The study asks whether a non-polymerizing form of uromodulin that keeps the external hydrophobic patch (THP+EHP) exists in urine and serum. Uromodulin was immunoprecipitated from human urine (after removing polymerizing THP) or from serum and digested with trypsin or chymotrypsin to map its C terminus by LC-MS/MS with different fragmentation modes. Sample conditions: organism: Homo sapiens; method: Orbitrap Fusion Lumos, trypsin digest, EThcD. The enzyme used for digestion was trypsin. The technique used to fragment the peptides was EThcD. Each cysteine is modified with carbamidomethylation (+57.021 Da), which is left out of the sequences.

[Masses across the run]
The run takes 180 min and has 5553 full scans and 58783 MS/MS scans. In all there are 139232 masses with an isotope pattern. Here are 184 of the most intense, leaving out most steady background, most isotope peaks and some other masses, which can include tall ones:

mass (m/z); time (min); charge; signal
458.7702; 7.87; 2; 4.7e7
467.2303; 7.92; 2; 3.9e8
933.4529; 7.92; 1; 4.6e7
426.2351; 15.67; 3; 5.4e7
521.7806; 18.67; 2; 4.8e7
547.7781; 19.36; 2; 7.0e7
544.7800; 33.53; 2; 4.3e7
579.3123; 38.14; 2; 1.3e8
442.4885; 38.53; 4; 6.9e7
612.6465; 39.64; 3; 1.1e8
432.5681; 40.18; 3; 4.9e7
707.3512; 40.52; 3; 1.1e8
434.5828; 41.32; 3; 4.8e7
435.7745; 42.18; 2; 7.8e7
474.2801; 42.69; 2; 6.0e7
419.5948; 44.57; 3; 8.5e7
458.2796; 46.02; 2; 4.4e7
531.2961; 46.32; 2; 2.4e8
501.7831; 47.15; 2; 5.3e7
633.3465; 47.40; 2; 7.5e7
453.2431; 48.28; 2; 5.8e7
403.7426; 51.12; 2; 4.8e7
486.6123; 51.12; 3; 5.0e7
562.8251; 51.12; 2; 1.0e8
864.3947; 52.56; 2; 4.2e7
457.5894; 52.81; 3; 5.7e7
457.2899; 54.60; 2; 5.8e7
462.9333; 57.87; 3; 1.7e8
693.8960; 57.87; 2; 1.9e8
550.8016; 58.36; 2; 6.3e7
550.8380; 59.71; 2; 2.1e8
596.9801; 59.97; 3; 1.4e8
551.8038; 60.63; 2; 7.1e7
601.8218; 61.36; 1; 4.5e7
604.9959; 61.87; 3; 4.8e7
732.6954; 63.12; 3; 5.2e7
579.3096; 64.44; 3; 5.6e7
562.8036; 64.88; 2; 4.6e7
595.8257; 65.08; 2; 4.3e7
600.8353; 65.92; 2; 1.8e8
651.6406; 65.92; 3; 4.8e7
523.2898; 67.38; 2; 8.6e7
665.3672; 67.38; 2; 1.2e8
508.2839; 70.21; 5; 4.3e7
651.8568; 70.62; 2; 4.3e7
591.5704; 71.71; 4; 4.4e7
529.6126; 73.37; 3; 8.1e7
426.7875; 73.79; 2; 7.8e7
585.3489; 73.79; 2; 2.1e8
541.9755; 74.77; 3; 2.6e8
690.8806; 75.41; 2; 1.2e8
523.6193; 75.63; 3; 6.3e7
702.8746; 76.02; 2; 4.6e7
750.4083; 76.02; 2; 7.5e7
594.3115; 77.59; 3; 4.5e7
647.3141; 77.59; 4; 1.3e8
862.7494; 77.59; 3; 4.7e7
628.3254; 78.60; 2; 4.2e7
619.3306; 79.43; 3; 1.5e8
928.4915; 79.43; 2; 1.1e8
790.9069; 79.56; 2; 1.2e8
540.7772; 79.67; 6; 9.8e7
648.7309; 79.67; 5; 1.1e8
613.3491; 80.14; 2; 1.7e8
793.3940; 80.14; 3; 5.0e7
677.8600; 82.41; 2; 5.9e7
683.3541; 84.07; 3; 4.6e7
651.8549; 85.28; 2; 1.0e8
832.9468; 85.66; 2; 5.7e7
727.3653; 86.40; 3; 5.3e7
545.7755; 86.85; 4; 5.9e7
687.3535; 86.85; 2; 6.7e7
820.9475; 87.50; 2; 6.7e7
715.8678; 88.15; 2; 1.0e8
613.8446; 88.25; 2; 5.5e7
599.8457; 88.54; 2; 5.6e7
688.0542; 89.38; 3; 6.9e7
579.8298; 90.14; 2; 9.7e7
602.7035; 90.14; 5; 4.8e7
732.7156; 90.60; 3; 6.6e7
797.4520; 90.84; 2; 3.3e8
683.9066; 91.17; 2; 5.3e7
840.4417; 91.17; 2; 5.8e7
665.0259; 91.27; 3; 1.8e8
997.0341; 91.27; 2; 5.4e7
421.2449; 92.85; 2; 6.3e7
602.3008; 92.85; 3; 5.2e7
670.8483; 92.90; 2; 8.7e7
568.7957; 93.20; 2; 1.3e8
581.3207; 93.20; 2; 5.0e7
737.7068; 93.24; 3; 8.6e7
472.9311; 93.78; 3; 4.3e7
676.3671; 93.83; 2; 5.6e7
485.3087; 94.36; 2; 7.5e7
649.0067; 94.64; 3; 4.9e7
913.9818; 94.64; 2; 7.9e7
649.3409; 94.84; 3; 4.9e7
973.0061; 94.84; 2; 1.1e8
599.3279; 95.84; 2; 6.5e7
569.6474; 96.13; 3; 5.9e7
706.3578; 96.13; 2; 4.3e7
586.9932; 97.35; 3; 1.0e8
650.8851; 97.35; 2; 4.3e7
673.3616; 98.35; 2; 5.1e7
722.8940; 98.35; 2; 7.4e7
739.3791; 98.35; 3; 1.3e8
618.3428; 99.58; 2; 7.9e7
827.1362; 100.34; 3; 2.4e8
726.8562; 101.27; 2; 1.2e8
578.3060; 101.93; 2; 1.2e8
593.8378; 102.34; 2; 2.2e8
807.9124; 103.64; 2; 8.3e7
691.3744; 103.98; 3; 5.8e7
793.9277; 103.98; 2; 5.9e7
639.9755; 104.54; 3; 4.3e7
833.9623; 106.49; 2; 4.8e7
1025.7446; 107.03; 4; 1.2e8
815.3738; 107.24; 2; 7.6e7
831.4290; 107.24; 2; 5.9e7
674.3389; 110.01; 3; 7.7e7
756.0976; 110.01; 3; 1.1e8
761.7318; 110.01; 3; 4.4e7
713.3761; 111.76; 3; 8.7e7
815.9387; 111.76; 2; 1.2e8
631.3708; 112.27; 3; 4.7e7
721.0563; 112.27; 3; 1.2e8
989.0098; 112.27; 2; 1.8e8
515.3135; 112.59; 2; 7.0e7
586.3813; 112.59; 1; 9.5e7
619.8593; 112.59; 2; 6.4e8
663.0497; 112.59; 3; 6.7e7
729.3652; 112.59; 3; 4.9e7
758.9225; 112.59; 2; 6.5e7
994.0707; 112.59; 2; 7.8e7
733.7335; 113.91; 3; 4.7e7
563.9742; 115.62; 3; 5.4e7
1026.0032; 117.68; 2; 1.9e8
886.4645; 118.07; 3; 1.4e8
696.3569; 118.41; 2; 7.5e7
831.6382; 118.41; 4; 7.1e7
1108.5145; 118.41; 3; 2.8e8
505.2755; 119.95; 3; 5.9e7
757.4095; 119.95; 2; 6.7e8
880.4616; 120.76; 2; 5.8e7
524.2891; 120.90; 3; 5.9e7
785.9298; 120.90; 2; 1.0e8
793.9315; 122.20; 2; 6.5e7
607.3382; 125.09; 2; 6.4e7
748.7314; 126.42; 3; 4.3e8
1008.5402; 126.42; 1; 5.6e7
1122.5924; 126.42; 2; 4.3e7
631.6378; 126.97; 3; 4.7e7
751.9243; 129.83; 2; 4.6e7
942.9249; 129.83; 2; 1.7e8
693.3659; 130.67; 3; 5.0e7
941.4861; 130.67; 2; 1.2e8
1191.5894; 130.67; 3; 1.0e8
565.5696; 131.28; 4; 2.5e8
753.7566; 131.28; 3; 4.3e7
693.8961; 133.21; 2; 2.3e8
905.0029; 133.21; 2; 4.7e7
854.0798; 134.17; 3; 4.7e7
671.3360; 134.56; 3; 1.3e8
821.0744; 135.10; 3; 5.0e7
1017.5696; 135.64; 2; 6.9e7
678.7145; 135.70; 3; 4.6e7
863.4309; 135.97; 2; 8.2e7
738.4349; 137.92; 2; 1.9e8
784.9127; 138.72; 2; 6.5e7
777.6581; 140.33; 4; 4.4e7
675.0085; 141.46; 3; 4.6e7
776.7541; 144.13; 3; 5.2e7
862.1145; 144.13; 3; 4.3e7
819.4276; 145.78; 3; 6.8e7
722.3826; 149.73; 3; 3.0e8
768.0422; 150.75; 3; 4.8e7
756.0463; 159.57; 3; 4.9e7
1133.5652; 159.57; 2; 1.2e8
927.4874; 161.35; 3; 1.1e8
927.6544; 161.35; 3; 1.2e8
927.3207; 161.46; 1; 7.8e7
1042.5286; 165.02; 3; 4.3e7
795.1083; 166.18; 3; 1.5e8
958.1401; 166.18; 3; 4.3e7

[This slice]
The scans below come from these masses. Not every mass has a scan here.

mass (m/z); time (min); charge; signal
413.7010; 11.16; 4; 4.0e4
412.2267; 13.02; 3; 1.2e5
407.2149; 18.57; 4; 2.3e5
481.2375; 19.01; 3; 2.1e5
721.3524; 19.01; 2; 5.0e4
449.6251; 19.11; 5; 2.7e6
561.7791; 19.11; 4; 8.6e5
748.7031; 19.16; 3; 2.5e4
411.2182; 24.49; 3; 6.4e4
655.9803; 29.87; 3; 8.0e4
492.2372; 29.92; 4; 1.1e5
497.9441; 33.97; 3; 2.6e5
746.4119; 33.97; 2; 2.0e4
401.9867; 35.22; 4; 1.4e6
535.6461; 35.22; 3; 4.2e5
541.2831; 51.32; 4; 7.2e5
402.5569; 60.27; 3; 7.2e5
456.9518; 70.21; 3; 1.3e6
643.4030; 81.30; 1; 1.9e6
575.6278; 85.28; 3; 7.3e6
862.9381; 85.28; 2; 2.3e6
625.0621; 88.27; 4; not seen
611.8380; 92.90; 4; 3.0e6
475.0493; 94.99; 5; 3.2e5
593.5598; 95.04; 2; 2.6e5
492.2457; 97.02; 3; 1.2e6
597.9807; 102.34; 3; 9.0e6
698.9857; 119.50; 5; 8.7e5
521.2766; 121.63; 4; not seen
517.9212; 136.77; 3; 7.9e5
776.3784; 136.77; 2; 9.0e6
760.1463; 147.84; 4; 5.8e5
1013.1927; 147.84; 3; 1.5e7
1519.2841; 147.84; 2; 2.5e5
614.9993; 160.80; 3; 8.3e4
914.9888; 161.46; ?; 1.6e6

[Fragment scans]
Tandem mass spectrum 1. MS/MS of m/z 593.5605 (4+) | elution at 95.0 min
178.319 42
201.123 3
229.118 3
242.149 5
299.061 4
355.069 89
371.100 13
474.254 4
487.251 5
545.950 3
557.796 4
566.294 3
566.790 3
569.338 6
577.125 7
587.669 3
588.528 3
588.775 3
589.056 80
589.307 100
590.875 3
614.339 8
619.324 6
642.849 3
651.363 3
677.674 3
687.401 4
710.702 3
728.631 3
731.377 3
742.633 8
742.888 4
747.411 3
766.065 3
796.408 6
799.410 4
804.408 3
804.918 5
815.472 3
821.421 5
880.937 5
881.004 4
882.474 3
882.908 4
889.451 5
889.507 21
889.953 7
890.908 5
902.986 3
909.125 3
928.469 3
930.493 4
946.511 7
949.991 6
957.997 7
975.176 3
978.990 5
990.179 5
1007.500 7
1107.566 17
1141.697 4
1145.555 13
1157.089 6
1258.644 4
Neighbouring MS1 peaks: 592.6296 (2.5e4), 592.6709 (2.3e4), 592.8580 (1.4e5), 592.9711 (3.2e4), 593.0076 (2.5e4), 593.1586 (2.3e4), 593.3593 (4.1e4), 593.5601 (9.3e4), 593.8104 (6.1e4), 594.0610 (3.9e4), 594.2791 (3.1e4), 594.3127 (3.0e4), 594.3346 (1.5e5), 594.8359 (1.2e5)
Fragment ions:
internal-VT	201.123
c4	474.254
z9++	557.796
prec-H2O++++	589.056
prec-NH3++++	589.307
z10++	614.339
z11++	642.849
y6	747.411
z14++	796.408
c15++	821.421
c17++	928.469
z17++	949.991
y17++	957.997
c18++	978.990
z18++	1007.500
c20++	1107.566
c11	1145.555
c12	1258.644
Best match: ELVDAVHSYGGLVFHDVTTRR - good
Another precursor seems to contribute: IQMFVPPLSR, charge 2, m/z 594.33; its peaks: b2 242.149, y5 569.338, b5 619.324, y7 815.472, y8 946.511

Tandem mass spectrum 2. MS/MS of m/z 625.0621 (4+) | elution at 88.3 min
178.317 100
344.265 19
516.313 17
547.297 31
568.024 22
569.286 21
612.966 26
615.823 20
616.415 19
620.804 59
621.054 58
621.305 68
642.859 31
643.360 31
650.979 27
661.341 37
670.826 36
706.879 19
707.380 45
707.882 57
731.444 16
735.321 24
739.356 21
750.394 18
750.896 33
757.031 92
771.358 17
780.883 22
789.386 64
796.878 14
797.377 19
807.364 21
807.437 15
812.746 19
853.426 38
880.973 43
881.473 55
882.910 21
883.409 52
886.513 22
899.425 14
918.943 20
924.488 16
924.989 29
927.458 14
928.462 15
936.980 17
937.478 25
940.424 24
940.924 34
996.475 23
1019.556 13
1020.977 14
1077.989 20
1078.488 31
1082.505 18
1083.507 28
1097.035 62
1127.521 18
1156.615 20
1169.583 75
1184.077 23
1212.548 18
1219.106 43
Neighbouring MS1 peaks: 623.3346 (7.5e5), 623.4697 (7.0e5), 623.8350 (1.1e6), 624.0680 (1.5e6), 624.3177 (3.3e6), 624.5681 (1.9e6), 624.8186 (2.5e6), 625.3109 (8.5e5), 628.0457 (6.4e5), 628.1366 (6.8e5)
Fragment ions:
c3	344.265
c5	516.313
y4	547.297
b16+++	569.286
b17+++	612.966
prec-NH3++++	620.804
prec-NH3++++ iso1	621.054
prec-NH3++++ iso2	621.305
b18+++	650.979
y5	661.341
y13++	771.358
b15++	796.878
b15++ iso1	797.377
b16++	853.426
c8	886.513
b17++	918.943
c17++	927.458
z19++	1077.989
z19++ iso1	1078.488
c20++	1097.035
z20++	1127.521
Best match: KVVDGWLASPGHCANLMNPQFR - good

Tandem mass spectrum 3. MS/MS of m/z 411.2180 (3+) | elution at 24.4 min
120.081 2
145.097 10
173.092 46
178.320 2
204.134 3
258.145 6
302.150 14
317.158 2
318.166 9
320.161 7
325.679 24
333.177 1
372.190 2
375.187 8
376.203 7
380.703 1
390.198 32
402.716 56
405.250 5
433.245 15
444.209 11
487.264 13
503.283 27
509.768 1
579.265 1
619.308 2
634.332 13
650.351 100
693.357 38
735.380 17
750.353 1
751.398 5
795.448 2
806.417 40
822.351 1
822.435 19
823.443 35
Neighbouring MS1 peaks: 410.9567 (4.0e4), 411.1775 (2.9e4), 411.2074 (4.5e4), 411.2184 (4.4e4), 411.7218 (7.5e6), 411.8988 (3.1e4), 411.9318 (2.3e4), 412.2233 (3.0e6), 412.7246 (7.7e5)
Fragment ions: none made
Best match: not identified
Several fragments fit a peptide of similar m/z: ATFLGEGK, charge 2, m/z 411.72; its peaks: b2 173.092, y2 204.134, b3 320.161, y3 333.177, y4 390.198, b4 433.245, y5 503.283, b6 619.308, y6 650.351, y7 751.398

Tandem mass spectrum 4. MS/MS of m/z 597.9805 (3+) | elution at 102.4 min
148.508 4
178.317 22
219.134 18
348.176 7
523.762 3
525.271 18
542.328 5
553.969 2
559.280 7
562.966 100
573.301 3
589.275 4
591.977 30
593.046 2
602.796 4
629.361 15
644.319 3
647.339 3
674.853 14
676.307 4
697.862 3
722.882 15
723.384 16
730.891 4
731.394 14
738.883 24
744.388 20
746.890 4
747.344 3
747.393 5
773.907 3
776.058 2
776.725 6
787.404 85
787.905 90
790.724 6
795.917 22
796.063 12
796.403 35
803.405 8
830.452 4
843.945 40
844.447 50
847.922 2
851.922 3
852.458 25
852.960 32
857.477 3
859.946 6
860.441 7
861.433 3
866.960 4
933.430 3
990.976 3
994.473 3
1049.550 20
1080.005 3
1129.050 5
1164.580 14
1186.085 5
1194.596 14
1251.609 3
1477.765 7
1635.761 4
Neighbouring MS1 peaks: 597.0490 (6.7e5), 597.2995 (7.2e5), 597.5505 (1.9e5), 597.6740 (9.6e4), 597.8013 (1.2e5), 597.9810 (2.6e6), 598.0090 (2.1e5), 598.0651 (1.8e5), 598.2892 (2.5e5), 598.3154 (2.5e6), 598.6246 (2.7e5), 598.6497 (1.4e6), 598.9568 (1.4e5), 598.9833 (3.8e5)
Fragment ions:
y2	219.134
y3	348.176
c10++	525.271
c5	542.328
b11++	573.301
prec-H2O+++	591.977
c6	629.361
y5	647.339
c12++	674.853
b13++	722.882
b13++ iso1	723.384
c13++	731.394
z13++	738.883
c7	744.388
y13++	746.890
y13++ iso1	747.393
b14++	787.404
b14++ iso1	787.905
c14++	795.917
z14++	803.405
b15++	843.945
b15++ iso1	844.447
c15++	852.458
c15++ iso1	852.960
y7	857.477
z15++	859.946
z15++ iso1	860.441
z10	1164.580
z11	1251.609
z13+H	1477.765
Best match: GLEKPSDHAPIWLELS - firm

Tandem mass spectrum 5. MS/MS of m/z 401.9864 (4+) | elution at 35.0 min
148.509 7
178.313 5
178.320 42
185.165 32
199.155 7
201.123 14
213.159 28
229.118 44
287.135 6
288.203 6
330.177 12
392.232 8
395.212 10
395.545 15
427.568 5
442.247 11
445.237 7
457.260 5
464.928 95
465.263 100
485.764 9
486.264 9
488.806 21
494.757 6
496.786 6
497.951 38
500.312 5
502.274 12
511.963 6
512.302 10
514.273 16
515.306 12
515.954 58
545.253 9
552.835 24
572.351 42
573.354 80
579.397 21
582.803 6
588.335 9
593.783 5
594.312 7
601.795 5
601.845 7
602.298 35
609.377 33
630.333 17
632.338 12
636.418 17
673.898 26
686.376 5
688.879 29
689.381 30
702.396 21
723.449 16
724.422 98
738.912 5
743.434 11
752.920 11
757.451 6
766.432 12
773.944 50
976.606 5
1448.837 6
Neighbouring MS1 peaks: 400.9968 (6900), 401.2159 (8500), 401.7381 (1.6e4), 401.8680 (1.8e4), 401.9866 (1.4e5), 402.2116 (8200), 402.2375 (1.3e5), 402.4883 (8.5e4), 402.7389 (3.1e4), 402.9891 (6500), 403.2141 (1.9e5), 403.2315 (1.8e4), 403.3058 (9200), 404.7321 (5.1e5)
Fragment ions:
a2	185.165
b2	213.159
z7++	442.247
y12+++	464.928
y12+++ iso1	465.263
z8++	485.764
z8++ iso1	486.264
c9++	488.806
y13+++	497.951
z4	502.274
z9++	514.273
c10++	552.835
c5	579.397
z10++	582.803
c11++	609.377
z5	630.333
z11++	632.338
c6	636.418
c12++	673.898
z12++	688.879
z12++ iso1	689.381
c7	723.449
c13++	724.422
c9	976.606
Best match: LVLVHGSRPQIETR - firm

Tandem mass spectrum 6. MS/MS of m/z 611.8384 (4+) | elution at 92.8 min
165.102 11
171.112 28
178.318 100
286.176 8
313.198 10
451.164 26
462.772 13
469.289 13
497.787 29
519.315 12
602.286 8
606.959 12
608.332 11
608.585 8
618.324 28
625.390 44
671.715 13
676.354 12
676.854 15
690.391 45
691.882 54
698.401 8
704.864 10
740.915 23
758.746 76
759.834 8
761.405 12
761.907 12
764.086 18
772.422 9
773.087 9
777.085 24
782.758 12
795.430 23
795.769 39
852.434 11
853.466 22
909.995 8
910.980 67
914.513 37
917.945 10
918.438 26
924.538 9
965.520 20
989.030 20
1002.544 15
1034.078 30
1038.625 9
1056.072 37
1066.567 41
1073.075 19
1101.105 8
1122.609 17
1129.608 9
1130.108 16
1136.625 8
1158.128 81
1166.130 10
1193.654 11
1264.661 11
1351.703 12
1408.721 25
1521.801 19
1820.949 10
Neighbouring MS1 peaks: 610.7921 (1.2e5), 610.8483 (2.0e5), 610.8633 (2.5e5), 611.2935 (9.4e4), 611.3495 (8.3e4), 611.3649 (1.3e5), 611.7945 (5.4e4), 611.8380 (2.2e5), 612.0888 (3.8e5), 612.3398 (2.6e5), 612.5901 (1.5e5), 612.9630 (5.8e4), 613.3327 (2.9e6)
Fragment ions:
b2	171.112
z6++	313.198
z9++	462.772
z5	469.289
z10++	519.315
c6	618.324
z6	625.390
c13++	676.354
c13++ iso1	676.854
z14++	690.391
y14++	698.401
c14++	704.864
z15++	740.915
y22+++	758.746
c15++	761.405
c15++ iso1	761.907
c23+++	772.422
z23+++	777.085
c8	852.434
c17++	853.466
c18++	910.980
z18++	914.513
z9	924.538
c9	965.520
c19++	989.030
z10+H	1038.625
z21++	1056.072
c10	1066.567
c21++	1073.075
c22++	1122.609
z22++	1129.608
z22++ iso1	1130.108
c23++	1158.128
c12	1264.661
c13	1351.703
c14	1408.721
c15	1521.801
c18	1820.949
Best match: VAFDPAHPLTTPSGLAIDRAPVAK - firm

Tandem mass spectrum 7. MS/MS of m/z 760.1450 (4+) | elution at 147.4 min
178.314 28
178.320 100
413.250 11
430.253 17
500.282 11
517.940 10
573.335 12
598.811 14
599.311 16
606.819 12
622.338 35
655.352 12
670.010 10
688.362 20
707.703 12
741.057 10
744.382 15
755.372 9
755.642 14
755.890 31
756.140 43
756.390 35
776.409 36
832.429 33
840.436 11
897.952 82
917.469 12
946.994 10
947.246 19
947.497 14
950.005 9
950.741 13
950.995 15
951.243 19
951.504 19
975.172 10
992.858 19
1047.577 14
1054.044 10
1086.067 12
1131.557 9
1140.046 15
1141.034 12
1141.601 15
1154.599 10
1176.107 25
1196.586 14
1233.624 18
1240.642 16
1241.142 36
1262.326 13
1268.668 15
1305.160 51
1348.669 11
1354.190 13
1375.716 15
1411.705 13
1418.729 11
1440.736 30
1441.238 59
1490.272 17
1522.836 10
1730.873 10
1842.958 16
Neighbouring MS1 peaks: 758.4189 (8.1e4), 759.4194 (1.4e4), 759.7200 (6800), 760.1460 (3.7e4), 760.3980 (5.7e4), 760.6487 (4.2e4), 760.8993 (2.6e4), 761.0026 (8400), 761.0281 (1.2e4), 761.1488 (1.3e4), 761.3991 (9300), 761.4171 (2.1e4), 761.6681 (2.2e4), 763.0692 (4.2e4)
Fragment ions:
z4	430.253
y14+++	517.940
c5	573.335
z11++	598.811
z11++ iso1	599.311
y11++	606.819
z12++	655.352
y18+++	670.010
c6	688.362
y19+++	707.703
prec-H2O++++	755.642
prec-NH3++++	755.890
prec-NH3++++ iso1	756.140
prec-NH3++++ iso2	756.390
y14++	776.409
z15++	832.429
y15++	840.436
y16++	897.952
b8	917.469
c9	1047.577
c20++	1154.599
z21++	1176.107
z22++	1233.624
c22++	1240.642
c22++ iso1	1241.142
c23++	1305.160
c24++	1348.669
z24++	1354.190
c12	1375.716
c26++	1440.736
c26++ iso1	1441.238
c16	1842.958
Best match: ISNLQDFVLNVDQPEISLQHATESALR - firm

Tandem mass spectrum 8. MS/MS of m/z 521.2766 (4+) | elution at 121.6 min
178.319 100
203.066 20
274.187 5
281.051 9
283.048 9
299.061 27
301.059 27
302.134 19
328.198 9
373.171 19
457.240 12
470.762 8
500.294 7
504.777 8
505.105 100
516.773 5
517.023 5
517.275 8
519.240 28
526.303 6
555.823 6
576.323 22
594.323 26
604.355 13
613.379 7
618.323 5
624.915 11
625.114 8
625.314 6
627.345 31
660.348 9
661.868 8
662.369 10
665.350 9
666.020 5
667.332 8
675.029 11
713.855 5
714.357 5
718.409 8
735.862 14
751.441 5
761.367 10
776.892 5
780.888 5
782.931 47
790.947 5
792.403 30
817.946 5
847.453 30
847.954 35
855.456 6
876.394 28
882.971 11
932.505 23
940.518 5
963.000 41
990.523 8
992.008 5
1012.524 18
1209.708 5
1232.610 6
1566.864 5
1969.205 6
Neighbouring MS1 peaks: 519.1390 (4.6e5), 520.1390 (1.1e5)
Fragment ions:
b2	203.066
y2	274.187
b3	302.134
b4	373.171
y16++++	470.762
z4	500.294
prec-H2O++++	516.773
prec-NH3++++	517.023
prec-NH3++++ iso1	517.275
c5	519.240
z9++	526.303
y15+++	594.323
z10++	604.355
z5	613.379
y16+++	627.345
z17+++	660.348
z11++	661.868
z11++ iso1	662.369
c12++	667.332
z12++	718.409
c13++	735.862
z6+H	751.441
c7	761.367
z13++	782.931
y13++	790.947
c14++	792.403
z14++	847.453
z14++ iso1	847.954
y14++	855.456
c8	876.394
z15++	882.971
z16++	932.505
y16++	940.518
c17++	963.000
c11	1232.610
Best match: SDVAEELDRLSTHILEVR - fair; or SDVAEELDRLSTHIIEVR - speculative
Mass alone cannot separate the I and L versions.

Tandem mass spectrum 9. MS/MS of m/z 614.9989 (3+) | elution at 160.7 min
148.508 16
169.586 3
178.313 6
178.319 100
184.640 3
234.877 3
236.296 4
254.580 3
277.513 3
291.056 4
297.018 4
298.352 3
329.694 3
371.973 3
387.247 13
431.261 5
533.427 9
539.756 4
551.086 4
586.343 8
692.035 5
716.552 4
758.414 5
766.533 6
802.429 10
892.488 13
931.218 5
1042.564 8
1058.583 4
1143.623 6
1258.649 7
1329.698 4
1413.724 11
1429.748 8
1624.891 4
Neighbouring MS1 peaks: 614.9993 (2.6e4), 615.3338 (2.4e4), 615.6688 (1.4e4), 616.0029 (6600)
Fragment ions:
c4	431.261
z5	586.343
c7	802.429
z9	1042.564
y9	1058.583
c10	1143.623
c11	1258.649
c12	1329.698
z12	1413.724
y12	1429.748
Best match: DAVKELEDLLDALKDR - good

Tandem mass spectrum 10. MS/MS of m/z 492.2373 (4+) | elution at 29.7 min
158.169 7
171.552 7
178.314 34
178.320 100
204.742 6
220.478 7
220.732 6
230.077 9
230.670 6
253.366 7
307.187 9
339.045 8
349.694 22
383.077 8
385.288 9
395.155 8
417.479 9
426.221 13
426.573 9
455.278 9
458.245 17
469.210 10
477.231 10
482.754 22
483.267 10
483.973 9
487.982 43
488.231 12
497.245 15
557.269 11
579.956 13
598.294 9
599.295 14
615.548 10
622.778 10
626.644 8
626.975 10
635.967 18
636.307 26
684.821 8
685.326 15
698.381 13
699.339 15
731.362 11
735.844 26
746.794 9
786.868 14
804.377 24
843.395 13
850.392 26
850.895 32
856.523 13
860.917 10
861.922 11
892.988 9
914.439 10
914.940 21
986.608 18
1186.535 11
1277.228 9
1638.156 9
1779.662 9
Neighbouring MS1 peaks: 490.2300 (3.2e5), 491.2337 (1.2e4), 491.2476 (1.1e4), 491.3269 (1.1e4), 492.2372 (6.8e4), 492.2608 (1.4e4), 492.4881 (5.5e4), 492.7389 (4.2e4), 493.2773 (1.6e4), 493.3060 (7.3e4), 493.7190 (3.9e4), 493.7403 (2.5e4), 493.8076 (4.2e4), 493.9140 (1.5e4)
Fragment ions:
b2	230.077
prec-NH3++++	487.982
prec-NH3++++ iso1	488.231
c4	497.245
c5	598.294
y11++	599.295
y13-NH3++	684.821
z13++	685.326
c6	699.339
c14++	735.844
z15++	804.377
c8	843.395
c16++	850.392
c16++ iso1	850.895
z16++	860.917
c17++	914.439
c11	1186.535
Best match: NDLHTTSGDDLGQVTQKH - firm

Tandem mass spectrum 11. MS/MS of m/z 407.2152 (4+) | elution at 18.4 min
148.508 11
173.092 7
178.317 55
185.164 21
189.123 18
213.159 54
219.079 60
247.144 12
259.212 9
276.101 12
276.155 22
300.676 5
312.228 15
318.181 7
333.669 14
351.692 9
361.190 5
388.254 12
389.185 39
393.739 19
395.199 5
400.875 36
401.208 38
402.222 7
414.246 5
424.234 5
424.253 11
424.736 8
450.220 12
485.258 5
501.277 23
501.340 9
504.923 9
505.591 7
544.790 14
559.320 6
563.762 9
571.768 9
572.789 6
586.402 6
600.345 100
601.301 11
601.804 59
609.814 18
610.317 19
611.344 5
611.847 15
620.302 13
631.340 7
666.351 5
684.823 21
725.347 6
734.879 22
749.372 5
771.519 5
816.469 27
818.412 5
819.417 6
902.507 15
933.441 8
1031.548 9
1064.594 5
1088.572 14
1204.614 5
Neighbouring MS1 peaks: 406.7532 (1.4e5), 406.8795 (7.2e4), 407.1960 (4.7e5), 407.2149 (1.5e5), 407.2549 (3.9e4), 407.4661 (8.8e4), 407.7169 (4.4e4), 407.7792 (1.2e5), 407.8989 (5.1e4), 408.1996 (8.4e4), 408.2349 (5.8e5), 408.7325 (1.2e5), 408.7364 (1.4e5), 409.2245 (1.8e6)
Fragment ions:
c2	259.212
c3	388.254
z3	424.253
y8++	450.220
c4	501.340
y13+++	504.923
c10++	544.790
z10++	563.762
y10++	571.768
z11++	620.302
c12++	666.351
z12++	684.823
z6	725.347
c13++	734.879
c8	902.507
c9	1031.548
c10	1088.572
Best match: IKELGWASEGDKHR - firm
Another precursor seems to contribute: VIVSPAAR, charge 2, m/z 406.75; its peaks: b2 213.159, b3 312.228, y4 414.246, y5 501.277, y6 600.345

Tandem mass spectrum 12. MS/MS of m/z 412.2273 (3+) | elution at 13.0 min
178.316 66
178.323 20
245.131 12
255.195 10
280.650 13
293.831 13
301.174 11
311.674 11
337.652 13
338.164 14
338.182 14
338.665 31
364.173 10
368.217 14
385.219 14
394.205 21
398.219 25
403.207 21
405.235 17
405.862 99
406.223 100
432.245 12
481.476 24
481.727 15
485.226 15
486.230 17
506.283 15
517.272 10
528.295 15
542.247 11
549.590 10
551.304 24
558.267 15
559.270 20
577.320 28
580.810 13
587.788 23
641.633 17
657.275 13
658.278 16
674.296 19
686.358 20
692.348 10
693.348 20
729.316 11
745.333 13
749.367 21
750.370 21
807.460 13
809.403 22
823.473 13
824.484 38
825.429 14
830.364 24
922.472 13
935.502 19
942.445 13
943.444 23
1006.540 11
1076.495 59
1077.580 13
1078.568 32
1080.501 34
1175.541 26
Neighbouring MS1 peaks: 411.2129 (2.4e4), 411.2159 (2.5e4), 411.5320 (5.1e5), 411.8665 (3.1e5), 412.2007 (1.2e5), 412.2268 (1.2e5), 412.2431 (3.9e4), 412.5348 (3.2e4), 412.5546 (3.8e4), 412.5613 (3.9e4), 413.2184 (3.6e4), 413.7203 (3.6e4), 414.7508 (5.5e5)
Fragment ions:
z3	301.174
y6++	311.674
y7++	368.217
prec-H2O+++	406.223
y8++	432.245
c5	517.272
y5	551.304
c9	935.502
c10	1006.540
c11	1077.580
Best match: QTAAQLAPHAAR - firm

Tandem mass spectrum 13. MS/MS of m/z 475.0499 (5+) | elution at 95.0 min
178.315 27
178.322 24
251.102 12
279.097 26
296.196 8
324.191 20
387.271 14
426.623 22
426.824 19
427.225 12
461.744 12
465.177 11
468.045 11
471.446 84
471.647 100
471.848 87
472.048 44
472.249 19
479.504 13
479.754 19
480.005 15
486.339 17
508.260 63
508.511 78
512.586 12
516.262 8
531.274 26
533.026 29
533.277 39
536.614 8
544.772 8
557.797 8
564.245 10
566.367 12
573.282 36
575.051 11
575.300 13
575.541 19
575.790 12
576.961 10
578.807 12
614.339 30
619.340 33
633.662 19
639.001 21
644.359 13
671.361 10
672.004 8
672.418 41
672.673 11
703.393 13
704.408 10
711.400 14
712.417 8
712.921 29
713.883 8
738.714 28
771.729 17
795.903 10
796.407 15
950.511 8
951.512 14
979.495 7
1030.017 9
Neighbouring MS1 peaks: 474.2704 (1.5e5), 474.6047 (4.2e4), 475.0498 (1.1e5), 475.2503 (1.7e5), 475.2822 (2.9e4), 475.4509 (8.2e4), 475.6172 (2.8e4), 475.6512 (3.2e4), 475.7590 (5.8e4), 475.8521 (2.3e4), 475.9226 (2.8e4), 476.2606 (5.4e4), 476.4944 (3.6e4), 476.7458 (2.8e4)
Fragment ions: none made
Best match: unidentified

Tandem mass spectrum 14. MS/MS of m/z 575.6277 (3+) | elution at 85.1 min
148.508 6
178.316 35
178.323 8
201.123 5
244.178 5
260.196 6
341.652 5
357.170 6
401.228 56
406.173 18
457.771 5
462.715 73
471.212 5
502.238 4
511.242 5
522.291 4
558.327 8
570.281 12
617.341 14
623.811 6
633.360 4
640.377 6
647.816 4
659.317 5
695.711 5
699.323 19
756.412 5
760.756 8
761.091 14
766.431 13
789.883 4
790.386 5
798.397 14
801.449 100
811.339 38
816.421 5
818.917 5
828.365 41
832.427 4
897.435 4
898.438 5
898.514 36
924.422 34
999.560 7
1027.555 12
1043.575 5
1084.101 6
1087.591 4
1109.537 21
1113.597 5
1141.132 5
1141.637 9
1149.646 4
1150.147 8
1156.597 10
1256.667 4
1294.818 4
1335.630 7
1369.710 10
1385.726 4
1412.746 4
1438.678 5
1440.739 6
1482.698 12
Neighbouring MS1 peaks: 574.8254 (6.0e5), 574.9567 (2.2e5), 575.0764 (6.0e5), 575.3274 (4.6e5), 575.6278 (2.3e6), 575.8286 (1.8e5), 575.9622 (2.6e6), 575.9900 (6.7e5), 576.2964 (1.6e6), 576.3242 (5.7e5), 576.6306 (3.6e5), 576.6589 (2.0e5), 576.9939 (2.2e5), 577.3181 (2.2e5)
Fragment ions:
z2	244.178
y2	260.196
b6++	341.652
c3	357.170
y7++	401.228
b7++	406.173
y8++	457.771
b8++	462.715
c4	471.212
b9-H2O++	502.238
b9++	511.242
y9++	522.291
c5	570.281
z5	617.341
y5	633.360
c6	699.323
b14++	789.883
b14++ iso1	790.386
c14++	798.397
y7	801.449
b7	811.339
c7	828.365
z8	898.514
b8	924.422
z9	1027.555
y9	1043.575
c10	1109.537
z10	1156.597
z11+H	1256.667
c12	1335.630
z12	1369.710
y12	1385.726
z13	1440.739
c13	1482.698
Best match: HMANVEELPAEPFLK - firm

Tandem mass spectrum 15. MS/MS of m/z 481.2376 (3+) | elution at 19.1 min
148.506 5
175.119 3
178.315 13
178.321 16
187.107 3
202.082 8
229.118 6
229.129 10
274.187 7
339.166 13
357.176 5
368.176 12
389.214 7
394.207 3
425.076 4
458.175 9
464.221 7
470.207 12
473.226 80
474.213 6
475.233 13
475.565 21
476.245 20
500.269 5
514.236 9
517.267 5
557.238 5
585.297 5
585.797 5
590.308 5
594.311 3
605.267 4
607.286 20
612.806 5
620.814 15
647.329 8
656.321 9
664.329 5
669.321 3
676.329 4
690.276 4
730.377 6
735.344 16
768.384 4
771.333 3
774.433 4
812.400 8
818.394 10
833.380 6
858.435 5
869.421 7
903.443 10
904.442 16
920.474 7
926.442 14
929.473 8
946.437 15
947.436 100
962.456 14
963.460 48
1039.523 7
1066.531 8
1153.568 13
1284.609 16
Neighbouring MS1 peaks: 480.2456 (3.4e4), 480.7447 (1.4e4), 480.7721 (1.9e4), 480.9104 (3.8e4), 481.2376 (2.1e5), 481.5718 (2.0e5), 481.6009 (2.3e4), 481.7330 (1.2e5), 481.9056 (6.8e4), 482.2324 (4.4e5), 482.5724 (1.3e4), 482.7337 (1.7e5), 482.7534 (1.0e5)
Fragment ions:
y1	175.119
b2	202.082
prec-H2O+++	475.233
prec-NH3+++	475.565
c5	514.236
z4	517.267
y11++	585.297
y11++ iso1	585.797
y5	590.308
z12++	612.806
y12++	620.814
y6	647.329
z13++	656.321
y13++	664.329
z7	730.377
c8	812.400
z8	858.435
c9	869.421
c10	926.442
z9	929.473
c11	1039.523
z10	1066.531
c12	1153.568
c13	1284.609
Best match: NSASHAQVGGLNMR - firm
Another precursor seems to contribute: EVQMSDVR, charge 2, m/z 482.23; its peaks: b2 229.118, y2 274.187, b3 357.176, y3 389.214, y4 476.245, y5 607.286, b6 690.276, y6 735.344

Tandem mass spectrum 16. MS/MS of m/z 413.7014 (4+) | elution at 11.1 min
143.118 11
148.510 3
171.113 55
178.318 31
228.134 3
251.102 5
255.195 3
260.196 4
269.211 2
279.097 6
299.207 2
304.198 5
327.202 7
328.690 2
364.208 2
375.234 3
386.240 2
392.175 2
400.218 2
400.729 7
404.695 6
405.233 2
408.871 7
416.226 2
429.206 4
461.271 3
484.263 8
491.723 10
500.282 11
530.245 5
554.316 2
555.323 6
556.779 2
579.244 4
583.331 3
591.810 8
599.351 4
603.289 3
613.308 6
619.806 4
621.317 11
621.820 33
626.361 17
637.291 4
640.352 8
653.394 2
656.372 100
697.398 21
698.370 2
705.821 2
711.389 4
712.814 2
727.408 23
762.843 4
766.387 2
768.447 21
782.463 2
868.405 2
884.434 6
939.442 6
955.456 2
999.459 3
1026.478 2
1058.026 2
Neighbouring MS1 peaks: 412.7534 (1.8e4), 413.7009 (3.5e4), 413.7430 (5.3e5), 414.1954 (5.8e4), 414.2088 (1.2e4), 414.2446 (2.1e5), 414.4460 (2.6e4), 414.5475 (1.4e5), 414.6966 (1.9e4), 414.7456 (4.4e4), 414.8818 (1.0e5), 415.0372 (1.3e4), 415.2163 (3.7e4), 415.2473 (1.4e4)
Fragment ions: none made
Best match: none found

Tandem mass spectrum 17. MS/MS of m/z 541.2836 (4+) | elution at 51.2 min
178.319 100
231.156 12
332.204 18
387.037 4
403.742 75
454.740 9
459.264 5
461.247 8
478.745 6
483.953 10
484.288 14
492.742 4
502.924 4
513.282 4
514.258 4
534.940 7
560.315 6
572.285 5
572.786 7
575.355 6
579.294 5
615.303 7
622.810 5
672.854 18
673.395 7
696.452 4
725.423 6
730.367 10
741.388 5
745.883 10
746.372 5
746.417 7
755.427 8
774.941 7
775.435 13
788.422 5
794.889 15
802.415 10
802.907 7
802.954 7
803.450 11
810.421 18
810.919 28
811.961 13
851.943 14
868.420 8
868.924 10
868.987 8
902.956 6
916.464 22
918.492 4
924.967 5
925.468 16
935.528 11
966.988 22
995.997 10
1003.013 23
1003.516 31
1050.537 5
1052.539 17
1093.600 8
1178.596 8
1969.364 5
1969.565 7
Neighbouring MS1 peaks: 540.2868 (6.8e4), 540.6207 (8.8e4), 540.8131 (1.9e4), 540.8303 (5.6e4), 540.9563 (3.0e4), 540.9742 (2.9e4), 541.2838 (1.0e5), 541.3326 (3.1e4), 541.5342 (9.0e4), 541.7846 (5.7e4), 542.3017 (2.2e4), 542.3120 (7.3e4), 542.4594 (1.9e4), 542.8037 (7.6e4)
Fragment ions:
c2	231.156
c3	332.204
c4	461.247
z7++	478.745
y12+++	502.924
c5	560.315
y9++	572.285
z4	575.355
y10++	622.810
c12++	672.854
c6	673.395
c13++	730.367
c14++	794.889
z13++	802.415
y13++	810.421
y13++ iso1	810.919
z14++	851.943
c15++	868.420
c15++ iso1	868.924
c16++	924.967
c8	935.528
z16++	966.988
c17++	1003.013
y17++	1003.516
c10	1093.600
Best match: RGTEVIYVTGNHDEFLRR - firm

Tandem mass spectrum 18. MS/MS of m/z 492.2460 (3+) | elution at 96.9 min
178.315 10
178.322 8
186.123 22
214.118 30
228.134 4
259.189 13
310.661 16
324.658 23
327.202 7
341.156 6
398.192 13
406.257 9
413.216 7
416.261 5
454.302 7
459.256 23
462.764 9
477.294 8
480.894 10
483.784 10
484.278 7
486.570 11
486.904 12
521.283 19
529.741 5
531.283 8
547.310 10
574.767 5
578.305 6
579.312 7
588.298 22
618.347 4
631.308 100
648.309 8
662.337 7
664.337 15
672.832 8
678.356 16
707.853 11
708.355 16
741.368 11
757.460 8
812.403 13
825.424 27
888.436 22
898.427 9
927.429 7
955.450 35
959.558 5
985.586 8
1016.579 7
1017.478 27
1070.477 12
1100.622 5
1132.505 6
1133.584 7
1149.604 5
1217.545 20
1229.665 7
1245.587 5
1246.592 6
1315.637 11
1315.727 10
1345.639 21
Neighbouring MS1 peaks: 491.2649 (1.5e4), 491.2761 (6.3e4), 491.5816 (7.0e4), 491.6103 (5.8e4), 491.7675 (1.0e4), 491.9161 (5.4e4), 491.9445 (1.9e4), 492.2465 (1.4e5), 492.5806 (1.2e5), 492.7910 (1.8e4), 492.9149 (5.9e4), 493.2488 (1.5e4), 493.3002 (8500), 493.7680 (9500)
Fragment ions:
a2	186.123
b2	214.118
z2	259.189
b3	327.202
z3	406.257
c4	459.256
prec-NH3+++	486.570
prec-NH3+++ iso1	486.904
z4	521.283
y9++	574.767
z5	578.305
z5+H	579.312
c5	588.298
y10++	631.308
z11++	672.832
z6	741.368
z7	888.436
c7	898.427
c8	955.450
z8	1017.478
c9	1070.477
z9	1132.505
c10	1217.545
z10	1245.587
z10+H	1246.592
c11	1345.639
Best match: NVLDEFYGDFKK - firm

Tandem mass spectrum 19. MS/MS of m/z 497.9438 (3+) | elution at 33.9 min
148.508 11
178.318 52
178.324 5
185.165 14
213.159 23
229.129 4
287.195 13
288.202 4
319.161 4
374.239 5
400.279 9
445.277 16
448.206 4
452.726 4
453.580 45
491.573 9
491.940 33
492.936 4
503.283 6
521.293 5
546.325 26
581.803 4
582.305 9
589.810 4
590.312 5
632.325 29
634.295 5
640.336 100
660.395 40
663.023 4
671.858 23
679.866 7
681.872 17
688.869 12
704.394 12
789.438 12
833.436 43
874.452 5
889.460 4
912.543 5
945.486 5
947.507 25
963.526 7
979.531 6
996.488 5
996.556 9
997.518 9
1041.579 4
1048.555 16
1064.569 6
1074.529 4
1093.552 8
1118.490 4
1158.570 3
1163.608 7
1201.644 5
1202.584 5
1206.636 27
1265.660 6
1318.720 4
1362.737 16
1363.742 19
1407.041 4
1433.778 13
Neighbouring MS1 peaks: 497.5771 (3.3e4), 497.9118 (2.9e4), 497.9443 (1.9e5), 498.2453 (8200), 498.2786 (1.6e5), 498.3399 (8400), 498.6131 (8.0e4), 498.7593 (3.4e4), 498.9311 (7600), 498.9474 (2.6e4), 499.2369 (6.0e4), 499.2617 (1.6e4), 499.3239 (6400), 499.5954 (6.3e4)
Fragment ions:
a2	185.165
b2	213.159
z2	287.195
z2+H	288.202
z3	400.279
c4	445.277
prec-H2O+++	491.940
c5	546.325
z10++	581.803
y10++	589.810
y10++ iso1	590.312
z11++	632.325
y11++	640.336
z5	660.395
c12++	681.872
z12++	688.869
c7	704.394
z6	789.438
c8	833.436
z8	947.507
y8	963.526
z9	1048.555
y9	1064.569
c10	1093.552
z10+H	1163.608
c11	1206.636
c12	1362.737
c12 iso1	1363.742
Best match: VITNTSAEYPLRK - firm

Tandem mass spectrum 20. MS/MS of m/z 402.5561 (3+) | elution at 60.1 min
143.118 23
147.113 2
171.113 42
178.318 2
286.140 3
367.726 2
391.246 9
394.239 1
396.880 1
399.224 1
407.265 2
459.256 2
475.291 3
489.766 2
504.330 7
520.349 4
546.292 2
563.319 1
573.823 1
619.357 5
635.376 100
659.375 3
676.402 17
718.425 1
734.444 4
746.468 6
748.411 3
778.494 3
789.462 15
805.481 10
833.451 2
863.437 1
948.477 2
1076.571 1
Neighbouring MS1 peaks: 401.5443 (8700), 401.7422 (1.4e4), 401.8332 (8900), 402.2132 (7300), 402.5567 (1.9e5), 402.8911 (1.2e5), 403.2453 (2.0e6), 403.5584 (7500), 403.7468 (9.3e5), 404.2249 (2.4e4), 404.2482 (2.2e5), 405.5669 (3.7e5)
Fragment ions:
y1	147.113
prec-NH3+++	396.880
c4	459.256
y8++	489.766
z6	748.411
c7	833.451
z7	863.437
c8	948.477
c9	1076.571
Best match: LNVDNLFDKK - good
Another precursor seems to contribute: AVDIFIK, charge 2, m/z 403.24; its peaks: b2 171.113, b3 286.140, b4 399.224, y3 407.265, y4 520.349, b5 546.292, y5 635.376, b6 659.375, y6 734.444

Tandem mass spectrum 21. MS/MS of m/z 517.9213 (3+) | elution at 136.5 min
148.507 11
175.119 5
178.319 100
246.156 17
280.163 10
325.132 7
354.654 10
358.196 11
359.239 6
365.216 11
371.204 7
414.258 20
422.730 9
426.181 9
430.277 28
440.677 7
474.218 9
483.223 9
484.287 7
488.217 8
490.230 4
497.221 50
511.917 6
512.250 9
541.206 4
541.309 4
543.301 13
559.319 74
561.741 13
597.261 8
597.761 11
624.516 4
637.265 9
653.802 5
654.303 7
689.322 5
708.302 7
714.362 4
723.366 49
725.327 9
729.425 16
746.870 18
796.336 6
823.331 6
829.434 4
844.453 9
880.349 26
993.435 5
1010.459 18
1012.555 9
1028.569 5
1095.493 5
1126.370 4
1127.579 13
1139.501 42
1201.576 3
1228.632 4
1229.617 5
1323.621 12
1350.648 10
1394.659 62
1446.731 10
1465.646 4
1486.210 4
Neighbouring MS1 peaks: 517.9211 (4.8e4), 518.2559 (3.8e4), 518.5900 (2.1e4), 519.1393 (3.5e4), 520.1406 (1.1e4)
Fragment ions:
y1	175.119
y2	246.156
y5++	280.163
c2	325.132
y3	359.239
y7++	365.216
z4	414.258
y8++	422.730
c3	426.181
y4	430.277
prec-H2O+++	511.917
prec-NH3+++	512.250
c4	541.206
y5-H2O	541.309
z5	543.301
y5	559.319
b5	637.265
b6	708.302
c6	725.327
y7	729.425
b7	823.331
y8	844.453
b8	880.349
b9	993.435
c9	1010.459
z10	1012.555
y10	1028.569
z11	1127.579
c10	1139.501
z12	1228.632
c12	1323.621
c13	1394.659
Best match: CFTDIADGIEALAR - firm

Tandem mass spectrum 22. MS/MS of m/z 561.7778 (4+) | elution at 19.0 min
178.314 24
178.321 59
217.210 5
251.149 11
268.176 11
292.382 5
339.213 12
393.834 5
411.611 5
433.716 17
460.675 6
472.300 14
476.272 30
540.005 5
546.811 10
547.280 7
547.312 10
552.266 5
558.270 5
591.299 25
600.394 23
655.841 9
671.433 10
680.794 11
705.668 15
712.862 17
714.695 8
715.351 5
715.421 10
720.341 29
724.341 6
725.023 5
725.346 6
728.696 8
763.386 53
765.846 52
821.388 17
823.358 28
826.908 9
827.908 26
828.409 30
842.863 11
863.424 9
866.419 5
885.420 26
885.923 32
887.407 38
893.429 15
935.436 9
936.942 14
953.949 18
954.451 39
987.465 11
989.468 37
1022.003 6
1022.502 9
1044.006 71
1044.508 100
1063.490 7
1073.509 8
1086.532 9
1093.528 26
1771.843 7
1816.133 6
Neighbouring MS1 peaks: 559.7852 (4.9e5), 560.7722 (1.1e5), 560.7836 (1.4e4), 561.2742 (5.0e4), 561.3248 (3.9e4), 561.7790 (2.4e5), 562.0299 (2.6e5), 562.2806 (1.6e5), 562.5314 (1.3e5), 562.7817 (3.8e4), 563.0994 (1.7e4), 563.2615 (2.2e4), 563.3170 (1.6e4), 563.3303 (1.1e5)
Fragment ions:
b2	251.149
c2	268.176
c3	339.213
z4	472.300
c4	476.272
c5	591.299
z5	600.394
z11++	655.841
c11++	680.794
z18+++	705.668
z12++	712.862
z6	715.421
c6	720.341
z13++	763.386
c13++	765.846
c7	821.388
c14++	823.358
y14-H2O++	826.908
z14++	827.908
z14++ iso1	828.409
z15++	885.420
z15++ iso1	885.923
c15++	887.407
y15++	893.429
c8	935.436
c16++	936.942
z16++	953.949
z16++ iso1	954.451
c17++	987.465
z17++	989.468
c18++	1044.006
c18++ iso1	1044.508
c9	1063.490
Best match: LHAHDETNQCHIGDKVTIR - firm

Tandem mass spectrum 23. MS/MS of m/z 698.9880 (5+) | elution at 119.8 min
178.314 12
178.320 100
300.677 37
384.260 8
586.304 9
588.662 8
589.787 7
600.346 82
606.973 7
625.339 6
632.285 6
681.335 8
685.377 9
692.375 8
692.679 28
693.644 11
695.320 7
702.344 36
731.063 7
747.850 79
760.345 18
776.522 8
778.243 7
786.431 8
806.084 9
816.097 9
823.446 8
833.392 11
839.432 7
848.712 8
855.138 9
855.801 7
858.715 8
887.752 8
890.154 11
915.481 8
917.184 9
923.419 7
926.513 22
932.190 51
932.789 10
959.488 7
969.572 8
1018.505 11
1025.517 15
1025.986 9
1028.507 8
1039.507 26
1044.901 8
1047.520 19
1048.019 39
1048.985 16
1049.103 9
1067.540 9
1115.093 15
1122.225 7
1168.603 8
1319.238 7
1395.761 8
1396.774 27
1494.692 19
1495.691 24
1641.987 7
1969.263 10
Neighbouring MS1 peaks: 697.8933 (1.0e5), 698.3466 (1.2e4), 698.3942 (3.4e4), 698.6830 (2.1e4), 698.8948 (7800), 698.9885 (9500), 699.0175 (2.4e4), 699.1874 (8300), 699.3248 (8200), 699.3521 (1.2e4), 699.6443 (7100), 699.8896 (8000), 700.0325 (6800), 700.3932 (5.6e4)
Fragment ions: none made
Best match: not identified

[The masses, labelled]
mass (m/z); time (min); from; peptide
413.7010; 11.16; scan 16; no label
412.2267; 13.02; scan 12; QTAAQLAPHAAR
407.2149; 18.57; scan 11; IKELGWASEGDKHR
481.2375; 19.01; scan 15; NSASHAQVGGLNMR
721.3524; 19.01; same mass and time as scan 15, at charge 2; NSASHAQVGGLNMR
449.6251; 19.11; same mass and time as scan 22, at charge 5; LHAHDETNQCHIGDKVTIR
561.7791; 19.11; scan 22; LHAHDETNQCHIGDKVTIR
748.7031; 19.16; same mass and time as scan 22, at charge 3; LHAHDETNQCHIGDKVTIR
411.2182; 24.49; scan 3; no label
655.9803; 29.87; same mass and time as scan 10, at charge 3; NDLHTTSGDDLGQVTQKH
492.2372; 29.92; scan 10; NDLHTTSGDDLGQVTQKH
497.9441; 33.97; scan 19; VITNTSAEYPLRK
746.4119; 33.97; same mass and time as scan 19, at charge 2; VITNTSAEYPLRK
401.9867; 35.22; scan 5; LVLVHGSRPQIETR
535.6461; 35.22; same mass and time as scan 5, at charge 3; LVLVHGSRPQIETR
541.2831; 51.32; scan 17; RGTEVIYVTGNHDEFLRR
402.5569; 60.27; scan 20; LNVDNLFDKK
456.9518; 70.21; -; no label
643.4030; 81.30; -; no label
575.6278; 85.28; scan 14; HMANVEELPAEPFLK
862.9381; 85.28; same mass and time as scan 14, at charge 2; HMANVEELPAEPFLK
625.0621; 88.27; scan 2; KVVDGWLASPGHCANLMNPQFR
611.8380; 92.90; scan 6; VAFDPAHPLTTPSGLAIDRAPVAK
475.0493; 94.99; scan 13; no label
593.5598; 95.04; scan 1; ELVDAVHSYGGLVFHDVTTRR
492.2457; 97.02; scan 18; NVLDEFYGDFKK
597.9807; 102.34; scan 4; GLEKPSDHAPIWLELS
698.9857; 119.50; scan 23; no label
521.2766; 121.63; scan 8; SDVAEELDRLSTHILEVR (I or L uncertain)
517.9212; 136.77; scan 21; CFTDIADGIEALAR
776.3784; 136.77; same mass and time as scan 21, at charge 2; CFTDIADGIEALAR
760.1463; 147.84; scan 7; ISNLQDFVLNVDQPEISLQHATESALR
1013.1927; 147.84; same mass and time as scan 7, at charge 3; ISNLQDFVLNVDQPEISLQHATESALR
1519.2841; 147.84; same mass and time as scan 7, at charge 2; ISNLQDFVLNVDQPEISLQHATESALR
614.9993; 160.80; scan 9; DAVKELEDLLDALKDR
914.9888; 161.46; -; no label